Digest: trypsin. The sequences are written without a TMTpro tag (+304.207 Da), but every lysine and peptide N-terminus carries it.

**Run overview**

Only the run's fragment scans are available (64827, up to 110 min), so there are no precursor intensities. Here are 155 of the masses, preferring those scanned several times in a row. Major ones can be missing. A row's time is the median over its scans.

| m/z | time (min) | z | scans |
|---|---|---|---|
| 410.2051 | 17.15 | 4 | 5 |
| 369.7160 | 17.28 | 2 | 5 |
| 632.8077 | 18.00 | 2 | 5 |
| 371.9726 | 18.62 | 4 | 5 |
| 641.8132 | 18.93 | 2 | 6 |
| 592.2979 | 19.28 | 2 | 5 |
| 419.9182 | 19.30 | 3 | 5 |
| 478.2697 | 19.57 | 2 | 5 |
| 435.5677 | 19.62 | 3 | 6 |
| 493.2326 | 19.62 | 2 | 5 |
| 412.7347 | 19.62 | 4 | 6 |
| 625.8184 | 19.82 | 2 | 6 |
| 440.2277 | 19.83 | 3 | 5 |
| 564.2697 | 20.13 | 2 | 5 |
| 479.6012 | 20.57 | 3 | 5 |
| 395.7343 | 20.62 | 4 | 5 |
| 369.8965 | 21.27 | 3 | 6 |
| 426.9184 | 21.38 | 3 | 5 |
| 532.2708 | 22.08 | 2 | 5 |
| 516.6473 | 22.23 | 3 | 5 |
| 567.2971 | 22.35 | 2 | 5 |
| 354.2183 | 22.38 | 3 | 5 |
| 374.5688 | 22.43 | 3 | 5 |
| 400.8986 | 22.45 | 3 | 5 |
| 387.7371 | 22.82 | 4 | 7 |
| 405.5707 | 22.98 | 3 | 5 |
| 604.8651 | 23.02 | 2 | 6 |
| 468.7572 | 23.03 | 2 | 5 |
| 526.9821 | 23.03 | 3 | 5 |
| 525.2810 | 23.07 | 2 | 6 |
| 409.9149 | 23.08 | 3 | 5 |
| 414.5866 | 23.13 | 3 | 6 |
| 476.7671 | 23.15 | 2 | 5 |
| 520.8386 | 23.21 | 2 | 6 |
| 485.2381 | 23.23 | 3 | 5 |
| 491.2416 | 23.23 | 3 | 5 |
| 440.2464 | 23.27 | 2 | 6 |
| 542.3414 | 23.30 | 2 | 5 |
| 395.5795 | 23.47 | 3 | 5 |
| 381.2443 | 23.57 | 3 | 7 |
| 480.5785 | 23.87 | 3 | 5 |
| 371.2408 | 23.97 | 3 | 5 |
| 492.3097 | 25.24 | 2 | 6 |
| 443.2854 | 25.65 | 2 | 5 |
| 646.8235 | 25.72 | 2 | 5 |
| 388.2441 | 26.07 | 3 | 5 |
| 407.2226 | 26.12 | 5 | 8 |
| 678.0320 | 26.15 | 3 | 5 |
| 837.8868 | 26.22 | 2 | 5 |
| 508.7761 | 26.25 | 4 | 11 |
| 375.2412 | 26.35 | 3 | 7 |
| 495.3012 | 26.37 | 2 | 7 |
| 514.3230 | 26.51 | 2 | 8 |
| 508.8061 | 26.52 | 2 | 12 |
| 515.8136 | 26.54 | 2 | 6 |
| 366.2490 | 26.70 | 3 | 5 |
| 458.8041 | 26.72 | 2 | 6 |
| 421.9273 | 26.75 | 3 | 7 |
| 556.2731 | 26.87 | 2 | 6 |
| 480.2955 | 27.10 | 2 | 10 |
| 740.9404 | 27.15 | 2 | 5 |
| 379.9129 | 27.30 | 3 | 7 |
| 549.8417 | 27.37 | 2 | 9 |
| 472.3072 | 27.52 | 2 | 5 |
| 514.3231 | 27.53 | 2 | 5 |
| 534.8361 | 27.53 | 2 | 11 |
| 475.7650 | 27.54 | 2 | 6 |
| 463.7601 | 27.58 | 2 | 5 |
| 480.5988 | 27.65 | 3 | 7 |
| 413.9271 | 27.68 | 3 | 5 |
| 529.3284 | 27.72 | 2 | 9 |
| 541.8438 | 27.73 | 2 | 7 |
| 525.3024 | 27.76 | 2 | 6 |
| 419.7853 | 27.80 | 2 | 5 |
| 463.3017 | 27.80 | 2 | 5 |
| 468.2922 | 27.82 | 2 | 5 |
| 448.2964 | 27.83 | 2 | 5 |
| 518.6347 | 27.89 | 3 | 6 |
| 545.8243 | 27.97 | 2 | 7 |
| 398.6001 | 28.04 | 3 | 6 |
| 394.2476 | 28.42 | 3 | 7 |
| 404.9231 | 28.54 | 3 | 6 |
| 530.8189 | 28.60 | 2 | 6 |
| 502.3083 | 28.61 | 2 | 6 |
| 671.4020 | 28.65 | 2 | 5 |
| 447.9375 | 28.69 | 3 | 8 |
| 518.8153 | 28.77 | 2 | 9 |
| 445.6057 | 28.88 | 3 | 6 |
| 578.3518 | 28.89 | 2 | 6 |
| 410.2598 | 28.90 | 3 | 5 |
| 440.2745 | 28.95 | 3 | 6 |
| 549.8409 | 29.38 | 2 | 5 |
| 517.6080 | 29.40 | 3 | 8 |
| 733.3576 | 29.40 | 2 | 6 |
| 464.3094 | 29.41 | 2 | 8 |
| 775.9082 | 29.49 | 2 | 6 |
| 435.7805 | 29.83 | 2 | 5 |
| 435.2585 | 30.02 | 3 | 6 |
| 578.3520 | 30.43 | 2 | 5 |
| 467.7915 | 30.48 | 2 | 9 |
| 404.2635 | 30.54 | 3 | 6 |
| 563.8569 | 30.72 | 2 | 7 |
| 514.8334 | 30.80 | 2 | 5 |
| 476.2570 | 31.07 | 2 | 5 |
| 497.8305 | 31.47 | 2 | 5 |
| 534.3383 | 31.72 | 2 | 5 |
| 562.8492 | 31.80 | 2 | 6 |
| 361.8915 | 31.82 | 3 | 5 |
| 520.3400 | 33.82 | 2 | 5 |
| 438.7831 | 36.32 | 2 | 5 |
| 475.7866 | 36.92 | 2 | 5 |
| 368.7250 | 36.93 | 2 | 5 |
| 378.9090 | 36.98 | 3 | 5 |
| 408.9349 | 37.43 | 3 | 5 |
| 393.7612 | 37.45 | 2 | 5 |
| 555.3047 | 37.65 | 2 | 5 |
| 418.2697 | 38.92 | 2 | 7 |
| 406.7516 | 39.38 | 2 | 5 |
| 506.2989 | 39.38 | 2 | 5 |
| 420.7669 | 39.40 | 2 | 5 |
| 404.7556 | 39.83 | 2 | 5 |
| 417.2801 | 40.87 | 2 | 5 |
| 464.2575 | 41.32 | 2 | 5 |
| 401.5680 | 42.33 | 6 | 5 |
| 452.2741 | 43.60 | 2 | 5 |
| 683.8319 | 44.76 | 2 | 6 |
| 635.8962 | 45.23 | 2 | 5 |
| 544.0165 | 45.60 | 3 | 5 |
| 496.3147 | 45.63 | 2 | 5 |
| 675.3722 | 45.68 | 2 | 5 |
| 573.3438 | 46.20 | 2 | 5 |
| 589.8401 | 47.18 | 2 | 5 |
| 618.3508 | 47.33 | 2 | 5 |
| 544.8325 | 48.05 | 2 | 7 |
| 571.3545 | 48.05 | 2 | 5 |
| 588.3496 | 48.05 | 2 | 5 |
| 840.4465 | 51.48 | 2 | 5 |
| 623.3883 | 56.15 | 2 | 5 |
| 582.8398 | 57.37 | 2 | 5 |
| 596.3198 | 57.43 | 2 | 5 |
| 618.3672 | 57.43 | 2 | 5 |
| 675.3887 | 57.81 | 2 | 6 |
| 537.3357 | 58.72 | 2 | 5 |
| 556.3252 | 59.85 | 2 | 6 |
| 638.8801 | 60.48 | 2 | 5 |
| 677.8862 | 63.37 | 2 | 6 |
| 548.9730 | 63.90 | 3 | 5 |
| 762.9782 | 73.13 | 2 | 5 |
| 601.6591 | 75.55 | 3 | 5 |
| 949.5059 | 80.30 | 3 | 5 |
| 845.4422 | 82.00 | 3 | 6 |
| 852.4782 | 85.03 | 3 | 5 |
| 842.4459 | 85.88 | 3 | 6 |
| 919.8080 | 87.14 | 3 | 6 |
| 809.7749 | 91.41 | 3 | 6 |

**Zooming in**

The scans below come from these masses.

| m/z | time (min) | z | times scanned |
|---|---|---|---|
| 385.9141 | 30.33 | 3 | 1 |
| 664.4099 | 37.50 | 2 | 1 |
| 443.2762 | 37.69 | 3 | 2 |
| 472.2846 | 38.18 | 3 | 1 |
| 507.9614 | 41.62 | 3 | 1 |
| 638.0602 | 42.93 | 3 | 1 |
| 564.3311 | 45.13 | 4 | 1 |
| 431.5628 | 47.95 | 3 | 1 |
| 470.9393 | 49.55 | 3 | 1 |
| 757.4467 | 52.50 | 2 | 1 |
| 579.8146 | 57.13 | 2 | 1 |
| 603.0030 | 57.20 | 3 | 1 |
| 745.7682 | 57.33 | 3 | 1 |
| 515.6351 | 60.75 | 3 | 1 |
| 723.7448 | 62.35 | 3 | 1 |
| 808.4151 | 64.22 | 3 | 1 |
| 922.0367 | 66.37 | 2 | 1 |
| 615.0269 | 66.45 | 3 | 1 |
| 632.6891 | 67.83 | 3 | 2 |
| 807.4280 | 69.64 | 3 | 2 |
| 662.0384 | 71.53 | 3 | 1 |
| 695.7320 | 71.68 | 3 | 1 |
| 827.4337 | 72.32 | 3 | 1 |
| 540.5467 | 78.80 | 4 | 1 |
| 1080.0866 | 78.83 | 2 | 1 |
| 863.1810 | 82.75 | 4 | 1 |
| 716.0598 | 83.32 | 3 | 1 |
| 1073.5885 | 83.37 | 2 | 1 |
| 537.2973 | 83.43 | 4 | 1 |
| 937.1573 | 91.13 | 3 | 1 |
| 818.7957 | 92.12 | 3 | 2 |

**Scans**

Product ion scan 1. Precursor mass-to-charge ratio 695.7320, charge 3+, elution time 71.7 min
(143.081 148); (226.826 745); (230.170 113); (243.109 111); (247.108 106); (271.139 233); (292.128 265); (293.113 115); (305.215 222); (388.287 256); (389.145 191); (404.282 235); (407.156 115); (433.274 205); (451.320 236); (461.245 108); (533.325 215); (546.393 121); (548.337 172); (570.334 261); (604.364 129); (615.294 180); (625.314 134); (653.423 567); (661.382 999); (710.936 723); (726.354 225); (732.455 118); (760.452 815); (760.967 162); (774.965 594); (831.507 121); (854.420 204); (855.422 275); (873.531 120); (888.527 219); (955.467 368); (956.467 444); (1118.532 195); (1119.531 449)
Assigned peaks: 404.282: b1 +V; 533.325: b2 +E; 604.364: b3 +A; 661.382: b4 +G; 760.452: b5 +V; 873.531: b6 +I; 653.423: b7 2+ +K; 710.936: b8 2+ +D; 774.965: b9 2+ +Q; 831.507: b10 2+ +L; 888.527: b11 2+ +N; 292.128: y2-H2O; 293.113: y2-NH3; 407.156: y3-NH3; 732.455: a5; 243.109: int(NQ); 546.393: int(IK); 548.337: int(KD); 305.215: whole tag
Shortlist:
1. VEAGVIKDQLNQY, probability 0.99

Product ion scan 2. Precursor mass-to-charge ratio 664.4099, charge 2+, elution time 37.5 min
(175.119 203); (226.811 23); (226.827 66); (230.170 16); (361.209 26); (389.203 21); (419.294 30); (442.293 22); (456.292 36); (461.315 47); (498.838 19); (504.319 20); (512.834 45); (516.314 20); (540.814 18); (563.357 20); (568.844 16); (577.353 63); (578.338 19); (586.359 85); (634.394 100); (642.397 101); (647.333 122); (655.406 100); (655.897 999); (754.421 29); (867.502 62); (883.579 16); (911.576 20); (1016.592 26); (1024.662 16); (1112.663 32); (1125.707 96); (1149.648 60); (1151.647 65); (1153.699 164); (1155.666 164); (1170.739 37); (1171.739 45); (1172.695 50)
Assigned peaks: 175.119: y1 +R; 516.314: y4 +VLE; 754.421: y6 +HT; 867.502: y7 +L; 461.315: b1 +R; 911.576: b5; 456.292: b5 2+; 1024.662: b6 +L; 512.834: b6 2+; 1153.699: b7 +E; 577.353: b7 2+; 504.319: b6-NH3 2+; 568.844: b7-NH3 2+; 883.579: a5; 1125.707: a7; 655.406: prec-H2O 2+; 655.897: prec-NH3 2+
Shortlist:
1. RLHTVLER, probability 0.99

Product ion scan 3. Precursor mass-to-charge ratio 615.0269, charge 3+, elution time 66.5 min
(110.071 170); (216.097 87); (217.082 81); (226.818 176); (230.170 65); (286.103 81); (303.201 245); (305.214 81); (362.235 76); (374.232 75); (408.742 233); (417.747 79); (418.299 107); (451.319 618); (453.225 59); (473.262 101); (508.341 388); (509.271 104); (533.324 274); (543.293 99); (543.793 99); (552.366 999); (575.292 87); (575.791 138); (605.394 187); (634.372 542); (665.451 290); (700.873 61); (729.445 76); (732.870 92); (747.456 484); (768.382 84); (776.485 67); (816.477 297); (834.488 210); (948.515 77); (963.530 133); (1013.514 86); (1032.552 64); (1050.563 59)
Assigned peaks: 451.319: y1 +K; 552.366: y2 +T; 665.451: y3 +L; 418.299: b1 +I; 533.324: b2 +D; 634.372: b3 +T; 747.456: b4 +L; 834.488: b5 +S; 963.530: b6 +E; 1050.563: b7 +S; 776.485: y4-NH3; 729.445: b4-H2O; 816.477: b5-H2O; 1032.552: b7-H2O; 216.097: int(SQ); 217.082: int(DT); 305.214: whole tag
Shortlist:
1. IDTLSESQLTK, probability 0.99

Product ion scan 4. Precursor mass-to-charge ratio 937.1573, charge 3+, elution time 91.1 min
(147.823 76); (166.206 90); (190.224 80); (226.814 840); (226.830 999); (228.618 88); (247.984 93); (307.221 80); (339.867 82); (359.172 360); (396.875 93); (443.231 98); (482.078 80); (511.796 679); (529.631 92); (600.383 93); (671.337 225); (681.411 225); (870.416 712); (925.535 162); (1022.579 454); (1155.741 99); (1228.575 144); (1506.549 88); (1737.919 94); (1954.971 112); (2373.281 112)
Assigned peaks: 681.411: y3 +TEK; 925.535: y5 +PF; 1022.579: y6 +P; 511.796: y6 2+; 870.416: b5; 1228.575: b8 +PFN; 359.172: int(PFN); 443.231: int(PPFT)
Shortlist:
1. SYEGEPFNIIFADPPFTEK, probability 0.90

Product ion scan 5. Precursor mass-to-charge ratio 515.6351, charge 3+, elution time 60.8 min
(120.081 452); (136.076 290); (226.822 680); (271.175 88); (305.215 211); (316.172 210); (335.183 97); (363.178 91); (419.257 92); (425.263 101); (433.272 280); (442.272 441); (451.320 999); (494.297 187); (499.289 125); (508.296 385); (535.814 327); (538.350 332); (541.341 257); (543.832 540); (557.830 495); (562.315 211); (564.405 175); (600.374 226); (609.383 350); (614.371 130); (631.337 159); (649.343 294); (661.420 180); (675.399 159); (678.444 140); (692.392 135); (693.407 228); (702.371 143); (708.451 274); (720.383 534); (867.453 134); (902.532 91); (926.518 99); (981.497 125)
Assigned peaks: 451.320: y1 +K; 564.405: y2 +L; 678.444: y3 +N; 433.272: b1 +Q; 562.315: b2 +E; 649.343: b3 +S; 720.383: b4 +A; 867.453: b5 +F; 981.497: b6 +N; 661.420: y3-NH3; 631.337: b3-H2O; 702.371: b4-H2O; 692.392: a4; 120.081: imm. F; 305.215: whole tag
Shortlist:
1. QESAFNLK, probability 0.99
Likely also present: EGIRPGTVIYDPAGHVAIIHR/5 at m/z 515.89, with 425.263: y3; 609.383: y5; 708.451: y6; 902.532: y8

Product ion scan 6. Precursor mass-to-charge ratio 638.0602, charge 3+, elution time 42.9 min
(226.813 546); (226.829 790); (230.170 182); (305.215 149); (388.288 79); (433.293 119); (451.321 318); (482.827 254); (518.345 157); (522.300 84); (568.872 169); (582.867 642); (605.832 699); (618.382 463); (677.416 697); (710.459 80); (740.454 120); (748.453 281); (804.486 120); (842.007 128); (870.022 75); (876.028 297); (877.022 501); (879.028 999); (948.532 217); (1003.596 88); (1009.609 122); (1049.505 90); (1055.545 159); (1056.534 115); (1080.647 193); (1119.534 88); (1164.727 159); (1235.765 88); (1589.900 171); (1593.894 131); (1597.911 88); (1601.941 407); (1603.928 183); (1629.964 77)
Assigned peaks: 451.321: y1 +K; 677.416: y3 +PE; 748.453: y4 +A; 948.532: y6 +AE; 740.454: y8 2+ +KV; 433.293: b2 2+ +QK; 482.827: b3 2+ +V; 518.345: b4 2+ +A; 1164.727: b5 +E; 582.867: b5 2+; 1235.765: b6 +A; 618.382: b6 2+; 305.215: whole tag
Shortlist:
1. QKVAEAPEK, probability 0.99

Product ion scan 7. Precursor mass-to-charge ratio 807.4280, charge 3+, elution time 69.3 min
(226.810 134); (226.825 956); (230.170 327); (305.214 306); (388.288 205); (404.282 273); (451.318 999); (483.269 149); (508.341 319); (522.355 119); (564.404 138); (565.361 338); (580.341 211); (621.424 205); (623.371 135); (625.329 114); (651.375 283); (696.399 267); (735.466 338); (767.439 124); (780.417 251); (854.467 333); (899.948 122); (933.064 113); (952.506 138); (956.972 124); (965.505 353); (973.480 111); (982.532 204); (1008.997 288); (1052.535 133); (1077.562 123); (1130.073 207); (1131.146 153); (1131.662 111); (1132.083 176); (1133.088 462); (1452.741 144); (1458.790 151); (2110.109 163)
Assigned peaks: 451.318: y1 +K; 508.341: y2 +G; 623.371: y3 +D; 483.269: y6 2+ +ADR; 899.948: y14 2+; 973.480: y15 2+ +F; 1008.997: y16 2+ +A; 404.282: b1 +V; 952.506: b7; 956.972: b15 2+; 305.214: whole tag
Shortlist:
1. VAFSGGEFQLN(+0.98)ADRDGK, probability 0.30
2. VAFSGGEFQ(+0.98)LNADRDGK, probability 0.10

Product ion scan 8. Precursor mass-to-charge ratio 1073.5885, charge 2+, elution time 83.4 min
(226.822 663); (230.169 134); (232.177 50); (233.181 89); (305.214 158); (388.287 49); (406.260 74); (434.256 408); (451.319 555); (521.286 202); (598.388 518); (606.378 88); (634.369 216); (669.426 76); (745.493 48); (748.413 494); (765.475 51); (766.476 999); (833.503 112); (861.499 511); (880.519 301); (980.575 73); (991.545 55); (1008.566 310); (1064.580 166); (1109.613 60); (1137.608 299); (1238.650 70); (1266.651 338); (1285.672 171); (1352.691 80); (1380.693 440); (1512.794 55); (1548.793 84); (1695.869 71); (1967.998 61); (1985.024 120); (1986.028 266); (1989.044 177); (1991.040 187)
Assigned peaks: 451.319: y1 +K; 598.388: y2 +F; 669.426: y3 +A; 766.476: y4 +P; 880.519: y5 +N; 1285.672: y8 +FEE; 1512.794: y10 +NL; 434.256: b1 +E; 521.286: b2 +S; 634.369: b3 +L; 748.413: b4 +N; 861.499: b5 +L; 1008.566: b6 +F; 1137.608: b7 +E; 1266.651: b8 +E; 1380.693: b9 +N; 1548.793: b11 +PA; 991.545: b6-NH3; 406.260: a1; 606.378: a3; 833.503: a5; 980.575: a6; 1109.613: a7; 1238.650: a8; 1352.691: a9; 1064.580: prec-H2O 2+; 305.214: whole tag
Shortlist:
1. ESLNLFEENPAFK, probability 0.99

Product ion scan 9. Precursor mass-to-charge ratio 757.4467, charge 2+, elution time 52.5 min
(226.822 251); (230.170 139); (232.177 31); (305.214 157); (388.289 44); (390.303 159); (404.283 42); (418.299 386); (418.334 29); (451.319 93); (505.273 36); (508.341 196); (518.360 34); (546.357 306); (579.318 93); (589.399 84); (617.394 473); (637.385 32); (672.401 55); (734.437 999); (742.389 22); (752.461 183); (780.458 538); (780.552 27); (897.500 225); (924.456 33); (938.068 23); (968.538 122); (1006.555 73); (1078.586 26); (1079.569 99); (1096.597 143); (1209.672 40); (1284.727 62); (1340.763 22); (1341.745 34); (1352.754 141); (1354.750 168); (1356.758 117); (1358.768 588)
Assigned peaks: 451.319: y1 +K; 508.341: y2 +G; 637.385: y3 +E; 734.437: y4 +P; 897.500: y5 +Y; 968.538: y6 +A; 1096.597: y7 +Q; 418.299: b1 +I; 546.357: b2 +Q; 617.394: b3 +A; 780.458: b4 +Y; 1006.555: b6 +PE; 1078.586: y7-H2O; 1079.569: y7-NH3; 390.303: a1; 518.360: a2; 589.399: a3; 752.461: a4; 305.214: whole tag
Shortlist:
1. IQAYPEGK, probability 0.90

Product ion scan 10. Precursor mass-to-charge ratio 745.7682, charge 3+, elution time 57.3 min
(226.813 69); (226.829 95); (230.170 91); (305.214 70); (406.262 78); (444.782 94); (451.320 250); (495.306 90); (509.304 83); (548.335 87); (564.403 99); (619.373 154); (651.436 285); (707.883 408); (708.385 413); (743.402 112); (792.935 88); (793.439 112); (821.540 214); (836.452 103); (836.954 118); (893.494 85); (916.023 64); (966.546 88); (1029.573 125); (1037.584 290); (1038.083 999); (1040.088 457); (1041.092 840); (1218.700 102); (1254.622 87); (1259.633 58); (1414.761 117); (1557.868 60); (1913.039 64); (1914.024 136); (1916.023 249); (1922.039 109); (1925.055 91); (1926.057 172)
Assigned peaks: 451.320: y1 +K; 564.403: y2 +L; 651.436: y3 +S; 821.540: y5 +AV; 1218.700: y10; 406.262: b1 +T; 548.335: b3 +AA; 619.373: b4 +A; 444.782: b6 2+ +IR; 509.304: b7 2+ +E; 1414.761: b12; 707.883: b12 2+; 743.402: b13 2+ +A; 792.935: b14 2+ +V; 836.452: b15 2+ +S; 305.214: whole tag; 708.385: b12 2+ isotope; 793.439: b14 2+ isotope; 836.954: b15 2+ isotope
Shortlist:
1. TAAAIREPGGADAVSLK, probability 0.99

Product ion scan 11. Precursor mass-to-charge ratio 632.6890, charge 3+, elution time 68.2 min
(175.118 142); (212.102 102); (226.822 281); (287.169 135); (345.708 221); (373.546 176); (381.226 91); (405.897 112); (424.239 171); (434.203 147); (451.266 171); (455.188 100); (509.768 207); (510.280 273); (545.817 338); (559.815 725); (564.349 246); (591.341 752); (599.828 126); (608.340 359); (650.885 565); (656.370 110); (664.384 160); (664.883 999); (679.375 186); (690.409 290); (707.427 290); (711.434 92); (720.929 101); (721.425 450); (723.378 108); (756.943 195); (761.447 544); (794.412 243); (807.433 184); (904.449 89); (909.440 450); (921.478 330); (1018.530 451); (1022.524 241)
Assigned peaks: 175.118: y1 +R; 723.378: y6; 794.412: y7 +A; 909.440: y8 +N(+0.98); 1022.524: y9 +L; 591.341: b3 +ASQ; 690.409: b4 +V; 761.447: b5 +A
Shortlist:
1. ASQVAILN(+0.98)ANYIASR, probability 0.99

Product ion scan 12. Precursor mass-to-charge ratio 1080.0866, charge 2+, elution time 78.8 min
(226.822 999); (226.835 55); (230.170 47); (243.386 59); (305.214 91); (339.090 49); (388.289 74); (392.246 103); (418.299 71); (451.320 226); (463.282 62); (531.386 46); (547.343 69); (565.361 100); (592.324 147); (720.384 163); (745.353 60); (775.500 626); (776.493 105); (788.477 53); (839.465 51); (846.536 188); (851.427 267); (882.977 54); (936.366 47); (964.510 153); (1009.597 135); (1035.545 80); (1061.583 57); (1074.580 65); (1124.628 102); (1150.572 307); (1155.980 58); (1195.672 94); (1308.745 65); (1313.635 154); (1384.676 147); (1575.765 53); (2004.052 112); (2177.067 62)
Assigned peaks: 451.320: y1 +K; 565.361: y2 +N; 775.500: y4 +PL; 846.536: y5 +A; 1009.597: y6 +Y; 1124.628: y7 +D; 1195.672: y8 +A; 1308.745: y9 +L; 392.246: b1 +S; 463.282: b2 +A; 592.324: b3 +E; 720.384: b4 +Q; 851.427: b5 +M; 964.510: b6 +L; 1035.545: b7 +A; 1150.572: b8 +D; 1313.635: b9 +Y; 1384.676: b10 +A; 305.214: whole tag
Shortlist:
1. SAEQMLADYAPLNK, probability 0.99

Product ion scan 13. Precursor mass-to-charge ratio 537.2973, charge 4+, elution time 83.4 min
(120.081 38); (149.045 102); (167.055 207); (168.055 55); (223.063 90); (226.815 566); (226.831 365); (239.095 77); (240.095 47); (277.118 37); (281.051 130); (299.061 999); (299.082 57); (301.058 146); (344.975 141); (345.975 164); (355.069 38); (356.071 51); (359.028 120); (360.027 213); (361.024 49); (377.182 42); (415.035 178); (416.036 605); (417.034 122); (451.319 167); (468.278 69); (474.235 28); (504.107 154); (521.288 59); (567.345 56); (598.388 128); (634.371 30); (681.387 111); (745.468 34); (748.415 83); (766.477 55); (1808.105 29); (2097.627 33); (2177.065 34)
The same neutral mass as scan 8, at another charge and at about the same time. Recurring here: scan 8's b2, b3, b4, y1, y2 and y4.
Assigned peaks: 451.319: y1 +K; 598.388: y2 +F; 766.477: y4 +PA; 521.288: b2 +ES; 634.371: b3 +L; 748.415: b4 +N; 120.081: imm. F
Shortlist:
1. ESLNLFEENPAFK, probability 0.90

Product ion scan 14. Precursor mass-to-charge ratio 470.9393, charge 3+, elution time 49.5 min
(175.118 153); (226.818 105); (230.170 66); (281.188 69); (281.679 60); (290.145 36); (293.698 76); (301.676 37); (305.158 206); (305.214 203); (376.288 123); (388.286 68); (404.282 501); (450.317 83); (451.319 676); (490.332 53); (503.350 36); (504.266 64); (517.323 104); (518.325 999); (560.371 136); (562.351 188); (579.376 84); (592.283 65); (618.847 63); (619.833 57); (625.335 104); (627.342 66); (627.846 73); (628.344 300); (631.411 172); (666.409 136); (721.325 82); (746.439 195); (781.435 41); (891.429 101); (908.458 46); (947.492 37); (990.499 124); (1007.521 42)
Assigned peaks: 175.118: y1 +R; 290.145: y2 +D; 305.158: y4 2+ +YR; 908.458: y7 +GLE; 1007.521: y8 +V; 504.266: y8 2+; 404.282: b1 +V; 503.350: b2 +V; 560.371: b3 +G; 618.847: b8 2+; 592.283: y4-NH3; 721.325: y5-NH3; 891.429: y7-NH3; 990.499: y8-NH3; 376.288: a1; 305.214: whole tag
Shortlist:
1. VVGLEYRDR, probability 0.99

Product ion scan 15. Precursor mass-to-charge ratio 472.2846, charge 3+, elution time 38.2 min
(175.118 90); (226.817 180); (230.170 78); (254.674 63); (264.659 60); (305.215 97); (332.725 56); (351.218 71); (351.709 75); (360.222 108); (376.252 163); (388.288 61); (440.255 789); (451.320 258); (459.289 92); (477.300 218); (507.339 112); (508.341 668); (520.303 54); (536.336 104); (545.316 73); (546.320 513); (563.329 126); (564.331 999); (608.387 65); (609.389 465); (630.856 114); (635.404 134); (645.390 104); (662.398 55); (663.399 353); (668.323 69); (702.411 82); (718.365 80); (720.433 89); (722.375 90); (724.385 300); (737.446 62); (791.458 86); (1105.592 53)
Assigned peaks: 451.320: y1 +K; 508.341: y2 +G; 254.674: y2 2+; 520.303: y7 2+; 376.252: b1 +A; 477.300: b2 +T; 459.289: b2-H2O; 305.215: whole tag
Shortlist:
1. ATLETSGK, probability 0.95

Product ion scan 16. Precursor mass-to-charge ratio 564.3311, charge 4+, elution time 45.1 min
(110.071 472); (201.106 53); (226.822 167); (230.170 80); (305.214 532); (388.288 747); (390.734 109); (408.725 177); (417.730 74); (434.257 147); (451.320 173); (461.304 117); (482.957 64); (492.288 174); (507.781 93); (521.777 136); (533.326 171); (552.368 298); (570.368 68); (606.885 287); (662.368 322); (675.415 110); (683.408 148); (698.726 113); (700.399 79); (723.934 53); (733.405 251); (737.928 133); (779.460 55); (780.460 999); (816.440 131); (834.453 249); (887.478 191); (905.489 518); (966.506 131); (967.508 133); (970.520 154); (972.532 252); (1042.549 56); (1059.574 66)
Assigned peaks: 451.320: y1 +K; 552.368: y2 +T; 683.408: y3 +M; 780.460: y4 +P; 390.734: y4 2+; 606.885: y5 2+ +K; 675.415: y6 2+ +H; 434.257: b1 +E; 533.326: b2 +V; 662.368: b3 +E; 733.405: b4 +A; 834.453: b5 +T; 905.489: b6 +A; 1042.549: b7 +H; 521.777: b7 2+; 737.928: b8 2+ +K; 492.288: b8 3+; 816.440: b5-H2O; 887.478: b6-H2O; 570.368: int(HK); 110.071: imm. H; 305.214: whole tag
Shortlist:
1. EVEATAHKPMTK, probability 0.99

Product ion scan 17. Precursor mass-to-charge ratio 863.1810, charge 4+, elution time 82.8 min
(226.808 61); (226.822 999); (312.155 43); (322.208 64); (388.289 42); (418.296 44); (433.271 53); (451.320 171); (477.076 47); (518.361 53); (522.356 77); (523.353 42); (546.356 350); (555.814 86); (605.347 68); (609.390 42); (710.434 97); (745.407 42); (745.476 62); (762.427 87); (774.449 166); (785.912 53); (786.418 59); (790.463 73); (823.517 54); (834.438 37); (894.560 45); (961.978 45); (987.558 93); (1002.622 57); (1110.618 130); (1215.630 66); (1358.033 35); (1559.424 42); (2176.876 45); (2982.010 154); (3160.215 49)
Assigned peaks: 1110.618: y7; 555.814: y7 2+; 605.347: y8 2+ +V; 785.912: y11 2+ +TME; 433.271: b2 +AG; 546.356: b3 +I; 774.449: b5 +PM; 987.558: b7 +VN; 518.361: a3; 312.155: int(PVD); 786.418: y11 2+ isotope
Shortlist:
1. AGIPMVNPVDDDGM(+15.99)FTMEVPDYAGKR, probability 0.80
2. AGIPMVNPVDDDGMFTM(+15.99)EVPDYAGKR, probability 0.10

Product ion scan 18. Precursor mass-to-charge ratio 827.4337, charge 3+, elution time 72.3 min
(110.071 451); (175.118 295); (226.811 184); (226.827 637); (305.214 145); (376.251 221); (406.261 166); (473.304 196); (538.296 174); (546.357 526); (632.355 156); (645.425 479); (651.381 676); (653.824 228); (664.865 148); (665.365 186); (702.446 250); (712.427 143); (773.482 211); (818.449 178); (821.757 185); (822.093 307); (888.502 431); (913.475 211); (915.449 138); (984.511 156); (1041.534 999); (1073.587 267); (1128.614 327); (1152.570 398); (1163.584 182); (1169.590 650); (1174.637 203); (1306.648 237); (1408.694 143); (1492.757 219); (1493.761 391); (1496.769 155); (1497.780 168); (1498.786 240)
Assigned peaks: 175.118: y1 +R; 538.296: y4 +SYL; 651.381: y5 +L; 913.475: y7 +FD; 984.511: y8 +A; 1041.534: y9 +G; 1169.590: y10 +Q; 1306.648: y11 +H; 653.824: y11 2+; 376.251: b1 +A; 546.357: b3 +GI; 645.425: b4 +V; 702.446: b5 +G; 773.482: b6 +A; 888.502: b7 +D; 1073.587: b9 +GQ; 1174.637: b10 +T; 1496.769: b13 +HQG; 915.449: b16 2+ +AFD; 1152.570: y10-NH3; 821.757: prec-NH3 3+; 110.071: imm. H; 305.214: whole tag; 822.093: prec-NH3 3+ isotope; 1497.780: b13 isotope; 1498.786: b13 2nd isotope
Shortlist:
1. AGIVGADGQTHQGAFDLSYLR, probability 0.99

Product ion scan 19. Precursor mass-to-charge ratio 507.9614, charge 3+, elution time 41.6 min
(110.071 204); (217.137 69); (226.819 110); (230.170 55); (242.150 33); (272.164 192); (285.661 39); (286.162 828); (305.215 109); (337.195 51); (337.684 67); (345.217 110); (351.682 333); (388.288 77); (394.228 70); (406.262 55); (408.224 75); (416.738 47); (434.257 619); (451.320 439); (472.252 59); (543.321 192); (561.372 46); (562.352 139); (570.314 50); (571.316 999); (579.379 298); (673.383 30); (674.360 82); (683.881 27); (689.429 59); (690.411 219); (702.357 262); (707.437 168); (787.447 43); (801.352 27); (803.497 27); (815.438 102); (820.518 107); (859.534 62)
Assigned peaks: 451.320: y1 +K; 579.379: y2 +Q; 707.437: y3 +Q; 820.518: y4 +L; 434.257: b1 +E; 571.316: b2 +H; 286.162: b2 2+; 702.357: b3 +M; 351.682: b3 2+; 815.438: b4 +L; 408.224: b4 2+; 472.252: b5 2+ +Q; 561.372: y2-H2O; 562.352: y2-NH3; 689.429: y3-H2O; 690.411: y3-NH3; 803.497: y4-NH3; 406.262: a1; 543.321: a2; 674.360: a3; 787.447: a4; 242.150: int(LQ); 110.071: imm. H; 305.215: whole tag
Shortlist:
1. EHMLQQK, probability 0.99

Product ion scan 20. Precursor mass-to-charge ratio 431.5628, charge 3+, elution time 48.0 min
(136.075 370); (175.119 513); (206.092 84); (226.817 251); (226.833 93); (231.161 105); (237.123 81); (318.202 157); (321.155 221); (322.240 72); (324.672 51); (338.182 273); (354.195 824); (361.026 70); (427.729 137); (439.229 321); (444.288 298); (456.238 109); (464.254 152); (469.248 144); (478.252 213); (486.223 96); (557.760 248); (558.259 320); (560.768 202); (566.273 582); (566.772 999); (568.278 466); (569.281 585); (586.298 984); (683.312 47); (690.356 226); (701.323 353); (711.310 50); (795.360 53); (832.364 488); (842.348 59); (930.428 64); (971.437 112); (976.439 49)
Assigned peaks: 175.119: y1 +R; 338.182: y2 +Y; 439.229: y3 +T; 586.298: y4 +F; 701.323: y5 +D; 832.364: y6 +M; 231.161: b1 2+ +R; 354.195: b3 2+ +MD; 427.729: b4 2+ +F; 478.252: b5 2+ +T; 321.155: y2-NH3; 683.312: y5-H2O; 690.356: b3-NH3; 469.248: b5-H2O 2+; 136.075: imm. Y
Shortlist:
1. RMDFTYR, probability 0.99

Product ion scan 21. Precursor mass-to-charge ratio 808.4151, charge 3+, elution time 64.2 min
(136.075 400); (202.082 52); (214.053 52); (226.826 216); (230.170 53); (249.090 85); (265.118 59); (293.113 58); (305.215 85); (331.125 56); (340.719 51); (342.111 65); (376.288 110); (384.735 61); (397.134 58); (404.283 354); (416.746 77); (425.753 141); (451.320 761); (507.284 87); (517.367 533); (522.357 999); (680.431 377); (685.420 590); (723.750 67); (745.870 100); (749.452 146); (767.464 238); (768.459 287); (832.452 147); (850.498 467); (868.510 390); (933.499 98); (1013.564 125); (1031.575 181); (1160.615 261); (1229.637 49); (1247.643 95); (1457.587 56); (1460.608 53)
Assigned peaks: 451.320: y1 +K; 522.357: y2 +A; 685.420: y3 +Y; 832.452: y4 +M(+15.99); 933.499: y5 +T; 404.283: b1 +V; 517.367: b2 +I; 680.431: b3 +Y; 767.464: b4 +S; 868.510: b5 +T; 1031.575: b6 +Y; 1160.615: b7 +E; 1247.643: b8 +S; 768.459: y4-CH4SO; 749.452: b4-H2O; 850.498: b5-H2O; 1013.564: b6-H2O; 1229.637: b8-H2O; 376.288: a1; 202.082: int(SN); 249.090: int(TM(+15.99)); 265.118: int(TY); 293.113: int(YE); 331.125: int(ESN); 136.075: imm. Y; 305.215: whole tag
Shortlist:
1. VIYSTYESNETM(+15.99)YAK, probability 0.99

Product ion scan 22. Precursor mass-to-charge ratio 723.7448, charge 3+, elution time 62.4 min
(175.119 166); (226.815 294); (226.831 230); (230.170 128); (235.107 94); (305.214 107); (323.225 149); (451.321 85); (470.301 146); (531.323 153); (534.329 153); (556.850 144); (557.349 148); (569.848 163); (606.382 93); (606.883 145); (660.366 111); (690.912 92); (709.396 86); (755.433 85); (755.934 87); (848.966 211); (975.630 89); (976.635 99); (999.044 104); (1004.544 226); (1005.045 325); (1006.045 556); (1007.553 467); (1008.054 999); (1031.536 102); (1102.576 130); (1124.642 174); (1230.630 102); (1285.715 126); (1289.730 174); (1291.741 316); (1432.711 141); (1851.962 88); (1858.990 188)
Assigned peaks: 175.119: y1 +R; 531.323: y5; 660.366: y6 +E; 1031.536: y9 +LEE; 1102.576: y10 +A; 1230.630: y11 +Q; 1432.711: y13 +AM; 470.301: b3 2+ +KAM; 534.329: b4 2+ +Q; 569.848: b5 2+ +A; 690.912: b7 2+ +LE; 755.433: b8 2+ +E; 305.214: whole tag; 755.934: b8 2+ isotope
Shortlist:
1. KAMQALEEEGVVTR, probability 0.99

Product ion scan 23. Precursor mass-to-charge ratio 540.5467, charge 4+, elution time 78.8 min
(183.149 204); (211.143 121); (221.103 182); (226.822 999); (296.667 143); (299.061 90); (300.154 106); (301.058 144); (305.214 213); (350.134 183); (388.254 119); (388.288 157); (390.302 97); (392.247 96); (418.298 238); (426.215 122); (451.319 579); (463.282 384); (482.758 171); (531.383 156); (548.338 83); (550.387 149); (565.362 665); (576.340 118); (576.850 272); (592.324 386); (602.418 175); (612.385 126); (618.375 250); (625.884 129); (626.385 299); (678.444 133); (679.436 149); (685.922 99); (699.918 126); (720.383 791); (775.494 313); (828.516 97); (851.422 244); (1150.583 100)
Same neutral mass as scan 12, in a different charge state and at about the same time. Shared peaks include scan 12's b2, b3, b4, b5, b8, y1, y2 and y4.
Assigned peaks: 451.319: y1 +K; 565.362: y2 +N; 678.444: y3 +L; 775.494: y4 +P; 388.254: y4 2+; 392.247: b1 +S; 463.282: b2 +A; 592.324: b3 +E; 720.383: b4 +Q; 851.422: b5 +M; 1150.583: b8 +LAD; 548.338: y2-NH3; 183.149: int(PL-CO); 211.143: int(PL); 300.154: int(LAD); 350.134: int(ADY); 305.214: whole tag
Shortlist:
1. SAEQMLADYAPLNK, probability 0.99

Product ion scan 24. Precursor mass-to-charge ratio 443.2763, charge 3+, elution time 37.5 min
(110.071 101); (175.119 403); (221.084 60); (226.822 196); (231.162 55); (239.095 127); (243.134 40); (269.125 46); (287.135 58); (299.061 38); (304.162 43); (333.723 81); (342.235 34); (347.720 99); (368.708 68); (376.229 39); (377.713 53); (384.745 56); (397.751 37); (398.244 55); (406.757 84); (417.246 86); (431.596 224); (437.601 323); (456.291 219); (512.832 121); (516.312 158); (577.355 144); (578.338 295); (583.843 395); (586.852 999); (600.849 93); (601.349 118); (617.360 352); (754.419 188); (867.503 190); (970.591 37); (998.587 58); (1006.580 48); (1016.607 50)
Same neutral mass as scan 2, at another charge and at about the same time. Shared peaks include scan 2's b5 2+, b6 2+, b7 2+, y1, y4, y6 and y7.
Assigned peaks: 175.119: y1 +R; 304.162: y2 +E; 417.246: y3 +L; 516.312: y4 +V; 617.360: y5 +T; 754.419: y6 +H; 377.713: y6 2+; 867.503: y7 +L; 231.162: b1 2+ +R; 406.757: b4 2+ +LHT; 456.291: b5 2+ +V; 512.832: b6 2+ +L; 577.355: b7 2+ +E; 287.135: y2-NH3; 368.708: y6-H2O 2+; 347.720: b3-NH3 2+; 397.751: b4-H2O 2+; 398.244: b4-NH3 2+; 437.601: prec-NH3 3+; 243.134: int(LE); 110.071: imm. H
Shortlist:
1. RLHTVLER, probability 0.99

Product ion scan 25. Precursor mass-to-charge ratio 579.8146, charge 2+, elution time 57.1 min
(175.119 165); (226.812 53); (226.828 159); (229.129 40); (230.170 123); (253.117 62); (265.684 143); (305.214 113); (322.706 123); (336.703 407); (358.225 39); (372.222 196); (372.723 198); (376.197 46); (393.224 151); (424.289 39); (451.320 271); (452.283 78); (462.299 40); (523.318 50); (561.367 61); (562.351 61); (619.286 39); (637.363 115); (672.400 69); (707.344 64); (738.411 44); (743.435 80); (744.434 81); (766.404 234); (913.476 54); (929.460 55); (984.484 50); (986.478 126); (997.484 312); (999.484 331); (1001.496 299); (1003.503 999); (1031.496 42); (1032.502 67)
Assigned peaks: 175.119: y1 +R; 393.224: y3 +FA; 707.344: y6 +ANE; 452.283: b1 +F; 523.318: b2 +A; 637.363: b3 +N; 766.404: b4 +E; 913.476: b5 +F; 229.129: y2-NH3; 376.197: y3-NH3; 619.286: y5-NH3; 424.289: a1; 738.411: a4; 305.214: whole tag
Shortlist:
1. FANEFAR, probability 0.99

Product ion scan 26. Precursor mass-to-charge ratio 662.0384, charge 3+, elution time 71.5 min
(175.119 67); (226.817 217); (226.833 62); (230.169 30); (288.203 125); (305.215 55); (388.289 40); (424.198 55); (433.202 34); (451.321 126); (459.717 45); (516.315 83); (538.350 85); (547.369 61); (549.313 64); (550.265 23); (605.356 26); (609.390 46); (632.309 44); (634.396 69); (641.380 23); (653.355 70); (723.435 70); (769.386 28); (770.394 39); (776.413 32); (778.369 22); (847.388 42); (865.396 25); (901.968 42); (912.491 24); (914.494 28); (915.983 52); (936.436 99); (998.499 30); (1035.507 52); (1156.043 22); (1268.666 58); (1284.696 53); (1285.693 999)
Assigned peaks: 451.321: y1 +K; 538.350: y2 +S; 609.390: y3 +A; 723.435: y4 +N; 778.369: b4; 865.396: b5 +S; 936.436: b6 +A; 1035.507: b7 +V; 847.388: b5-H2O; 305.215: whole tag
Shortlist:
1. FD(-18.01)DNSAVLINASK, probability 0.40
2. FDD(-18.01)NSAVLINASK, probability 0.40

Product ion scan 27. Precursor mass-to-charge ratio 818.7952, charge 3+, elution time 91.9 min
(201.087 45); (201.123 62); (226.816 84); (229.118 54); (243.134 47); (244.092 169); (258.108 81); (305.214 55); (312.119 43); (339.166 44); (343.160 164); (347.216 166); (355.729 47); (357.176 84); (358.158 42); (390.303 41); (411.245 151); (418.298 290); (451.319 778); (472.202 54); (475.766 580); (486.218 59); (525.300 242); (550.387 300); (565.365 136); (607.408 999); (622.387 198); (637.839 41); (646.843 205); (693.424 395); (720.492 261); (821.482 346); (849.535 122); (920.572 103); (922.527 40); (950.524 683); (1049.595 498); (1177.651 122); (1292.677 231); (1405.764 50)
Assigned peaks: 451.319: y1 +K; 550.387: y2 +V; 607.408: y3 +G; 720.492: y4 +L; 849.535: y5 +E; 920.572: y6 +A; 418.298: b1 +I; 565.365: b2 +F; 622.387: b3 +G; 693.424: b4 +A; 821.482: b5 +Q; 950.524: b6 +E; 1049.595: b7 +V; 1177.651: b8 +Q; 1292.677: b9 +D; 1405.764: b10 +I; 390.303: a1; 922.527: a6; 201.087: int(EA); 201.123: int(EV-CO); 229.118: int(EV); 243.134: int(IE); 244.092: int(QD); 258.108: int(QE); 339.166: int(QEV-H2O); 343.160: int(VQD); 357.176: int(QEV); 358.158: int(DIE); 472.202: int(EVQD); 486.218: int(QDIE); 305.214: whole tag
Shortlist:
1. IFGAQEVQDIEAELGVK, probability 0.99

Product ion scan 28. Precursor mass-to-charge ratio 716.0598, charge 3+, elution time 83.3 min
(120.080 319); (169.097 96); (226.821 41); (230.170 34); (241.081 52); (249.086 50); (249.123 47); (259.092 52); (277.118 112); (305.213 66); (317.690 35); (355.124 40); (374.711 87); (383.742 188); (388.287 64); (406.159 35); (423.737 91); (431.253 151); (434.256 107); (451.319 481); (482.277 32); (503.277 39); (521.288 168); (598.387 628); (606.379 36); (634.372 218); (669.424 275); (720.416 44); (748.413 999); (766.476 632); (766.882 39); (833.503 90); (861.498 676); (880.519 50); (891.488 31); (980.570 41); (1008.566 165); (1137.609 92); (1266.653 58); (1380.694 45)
Same neutral mass as scan 13, in a different charge state and at about the same time. Shared peaks include scan 13's b2, b3, b4, y1, y2 and y4.
Assigned peaks: 451.319: y1 +K; 598.387: y2 +F; 669.424: y3 +A; 766.476: y4 +P; 383.742: y4 2+; 880.519: y5 +N; 434.256: b1 +E; 521.288: b2 +S; 634.372: b3 +L; 748.413: b4 +N; 861.498: b5 +L; 1008.566: b6 +F; 1137.609: b7 +E; 1266.653: b8 +E; 1380.694: b9 +N; 503.277: b2-H2O; 606.379: a3; 720.416: a4; 833.503: a5; 980.570: a6; 169.097: int(PA); 241.081: int(EE-H2O); 249.123: int(FE-CO); 259.092: int(EE); 277.118: int(FE); 406.159: int(FEE); 120.080: imm. F; 305.213: whole tag
Shortlist:
1. ESLNLFEENPAFK, probability 0.99

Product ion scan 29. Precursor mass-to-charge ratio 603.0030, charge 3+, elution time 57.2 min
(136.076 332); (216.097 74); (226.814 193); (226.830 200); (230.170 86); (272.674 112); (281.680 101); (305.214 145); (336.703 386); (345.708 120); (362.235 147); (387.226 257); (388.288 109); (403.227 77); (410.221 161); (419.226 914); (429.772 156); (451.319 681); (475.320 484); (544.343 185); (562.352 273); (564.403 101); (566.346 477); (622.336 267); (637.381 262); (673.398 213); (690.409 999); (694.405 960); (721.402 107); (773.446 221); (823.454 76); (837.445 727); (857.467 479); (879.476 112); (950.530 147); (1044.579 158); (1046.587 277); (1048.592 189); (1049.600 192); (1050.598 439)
Assigned peaks: 451.319: y1 +K; 566.346: y2 +D; 637.381: y3 +A; 694.405: y4 +G; 857.467: y5 +Y; 362.235: b1 +G; 475.320: b2 +I; 562.352: b3 +S; 690.409: b4 +Q; 837.445: b5 +M(+15.99); 950.530: b6 +I; 544.343: b3-H2O; 773.446: b5-CH4SO; 1049.600: b7-CH4SO; 216.097: int(SQ); 136.076: imm. Y; 305.214: whole tag
Shortlist:
1. GISQM(+15.99)IYGADK, probability 0.99

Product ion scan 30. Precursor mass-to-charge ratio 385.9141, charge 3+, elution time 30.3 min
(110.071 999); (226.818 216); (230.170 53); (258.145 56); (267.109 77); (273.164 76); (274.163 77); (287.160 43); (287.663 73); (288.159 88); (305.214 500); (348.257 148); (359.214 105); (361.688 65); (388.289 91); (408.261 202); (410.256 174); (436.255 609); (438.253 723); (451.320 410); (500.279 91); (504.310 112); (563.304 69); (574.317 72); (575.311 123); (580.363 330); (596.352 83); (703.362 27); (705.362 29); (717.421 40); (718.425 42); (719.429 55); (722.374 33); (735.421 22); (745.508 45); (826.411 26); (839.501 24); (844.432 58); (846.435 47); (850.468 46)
Assigned peaks: -
Shortlist: unknown

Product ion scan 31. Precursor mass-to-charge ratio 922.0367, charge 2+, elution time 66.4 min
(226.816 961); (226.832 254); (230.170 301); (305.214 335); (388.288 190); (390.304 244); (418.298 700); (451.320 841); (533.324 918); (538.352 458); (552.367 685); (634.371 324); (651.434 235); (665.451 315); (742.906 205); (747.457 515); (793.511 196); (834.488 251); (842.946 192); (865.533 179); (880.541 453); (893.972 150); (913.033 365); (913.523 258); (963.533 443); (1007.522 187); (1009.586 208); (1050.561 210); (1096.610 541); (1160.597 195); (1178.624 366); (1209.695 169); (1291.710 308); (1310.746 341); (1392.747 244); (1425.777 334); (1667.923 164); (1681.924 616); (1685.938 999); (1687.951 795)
The same neutral mass as scan 3, in a different charge state and at about the same time. Shared peaks include scan 3's b3, b4, b5, b6, b7, y1, y2 and y3.
Assigned peaks: 451.320: y1 +K; 552.367: y2 +T; 665.451: y3 +L; 793.511: y4 +Q; 880.541: y5 +S; 1009.586: y6 +E; 1096.610: y7 +S; 1209.695: y8 +L; 1310.746: y9 +T; 1425.777: y10 +D; 418.298: b1 +I; 533.324: b2 +D; 634.371: b3 +T; 747.457: b4 +L; 834.488: b5 +S; 963.533: b6 +E; 1050.561: b7 +S; 1178.624: b8 +Q; 1291.710: b9 +L; 1392.747: b10 +T; 390.304: a1; 913.033: prec-H2O 2+; 913.523: prec-NH3 2+; 305.214: whole tag
Shortlist:
1. IDTLSESQLTK, probability 0.99

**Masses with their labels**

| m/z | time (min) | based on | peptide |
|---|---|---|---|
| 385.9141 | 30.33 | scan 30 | unknown |
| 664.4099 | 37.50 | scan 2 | RLHTVLER |
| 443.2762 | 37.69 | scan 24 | RLHTVLER |
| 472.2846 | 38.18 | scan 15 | ATLETSGK |
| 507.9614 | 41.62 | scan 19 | EHMLQQK |
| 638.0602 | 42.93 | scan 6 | QKVAEAPEK |
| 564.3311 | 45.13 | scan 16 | EVEATAHKPMTK |
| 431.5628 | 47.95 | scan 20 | RMDFTYR |
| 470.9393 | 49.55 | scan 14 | VVGLEYRDR |
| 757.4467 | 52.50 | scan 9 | IQAYPEGK |
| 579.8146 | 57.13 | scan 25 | FANEFAR |
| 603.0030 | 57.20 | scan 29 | GISQM(+15.99)IYGADK |
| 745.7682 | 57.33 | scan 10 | TAAAIREPGGADAVSLK |
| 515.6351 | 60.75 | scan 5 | QESAFNLK |
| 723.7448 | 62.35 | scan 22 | KAMQALEEEGVVTR |
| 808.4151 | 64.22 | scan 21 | VIYSTYESNETM(+15.99)YAK |
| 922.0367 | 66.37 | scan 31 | IDTLSESQLTK |
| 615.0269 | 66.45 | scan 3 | IDTLSESQLTK |
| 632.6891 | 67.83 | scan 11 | ASQVAILN(+0.98)ANYIASR |
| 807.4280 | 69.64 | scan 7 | VAFSGGEFQLN(+0.98)ADRDGK (only a guess) |
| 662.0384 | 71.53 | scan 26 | FD(-18.01)DNSAVLINASK (site uncertain) |
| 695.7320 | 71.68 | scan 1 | VEAGVIKDQLNQY |
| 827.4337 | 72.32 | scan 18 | AGIVGADGQTHQGAFDLSYLR |
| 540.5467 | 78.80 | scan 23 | SAEQMLADYAPLNK |
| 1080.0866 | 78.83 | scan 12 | SAEQMLADYAPLNK |
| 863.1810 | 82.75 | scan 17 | AGIPMVNPVDDDGM(+15.99)FTMEVPDYAGKR (site uncertain) |
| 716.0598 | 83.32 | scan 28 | ESLNLFEENPAFK |
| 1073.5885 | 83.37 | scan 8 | ESLNLFEENPAFK |
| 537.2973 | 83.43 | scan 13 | ESLNLFEENPAFK |
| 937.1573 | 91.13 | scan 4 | SYEGEPFNIIFADPPFTEK |
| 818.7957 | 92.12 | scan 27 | IFGAQEVQDIEAELGVK |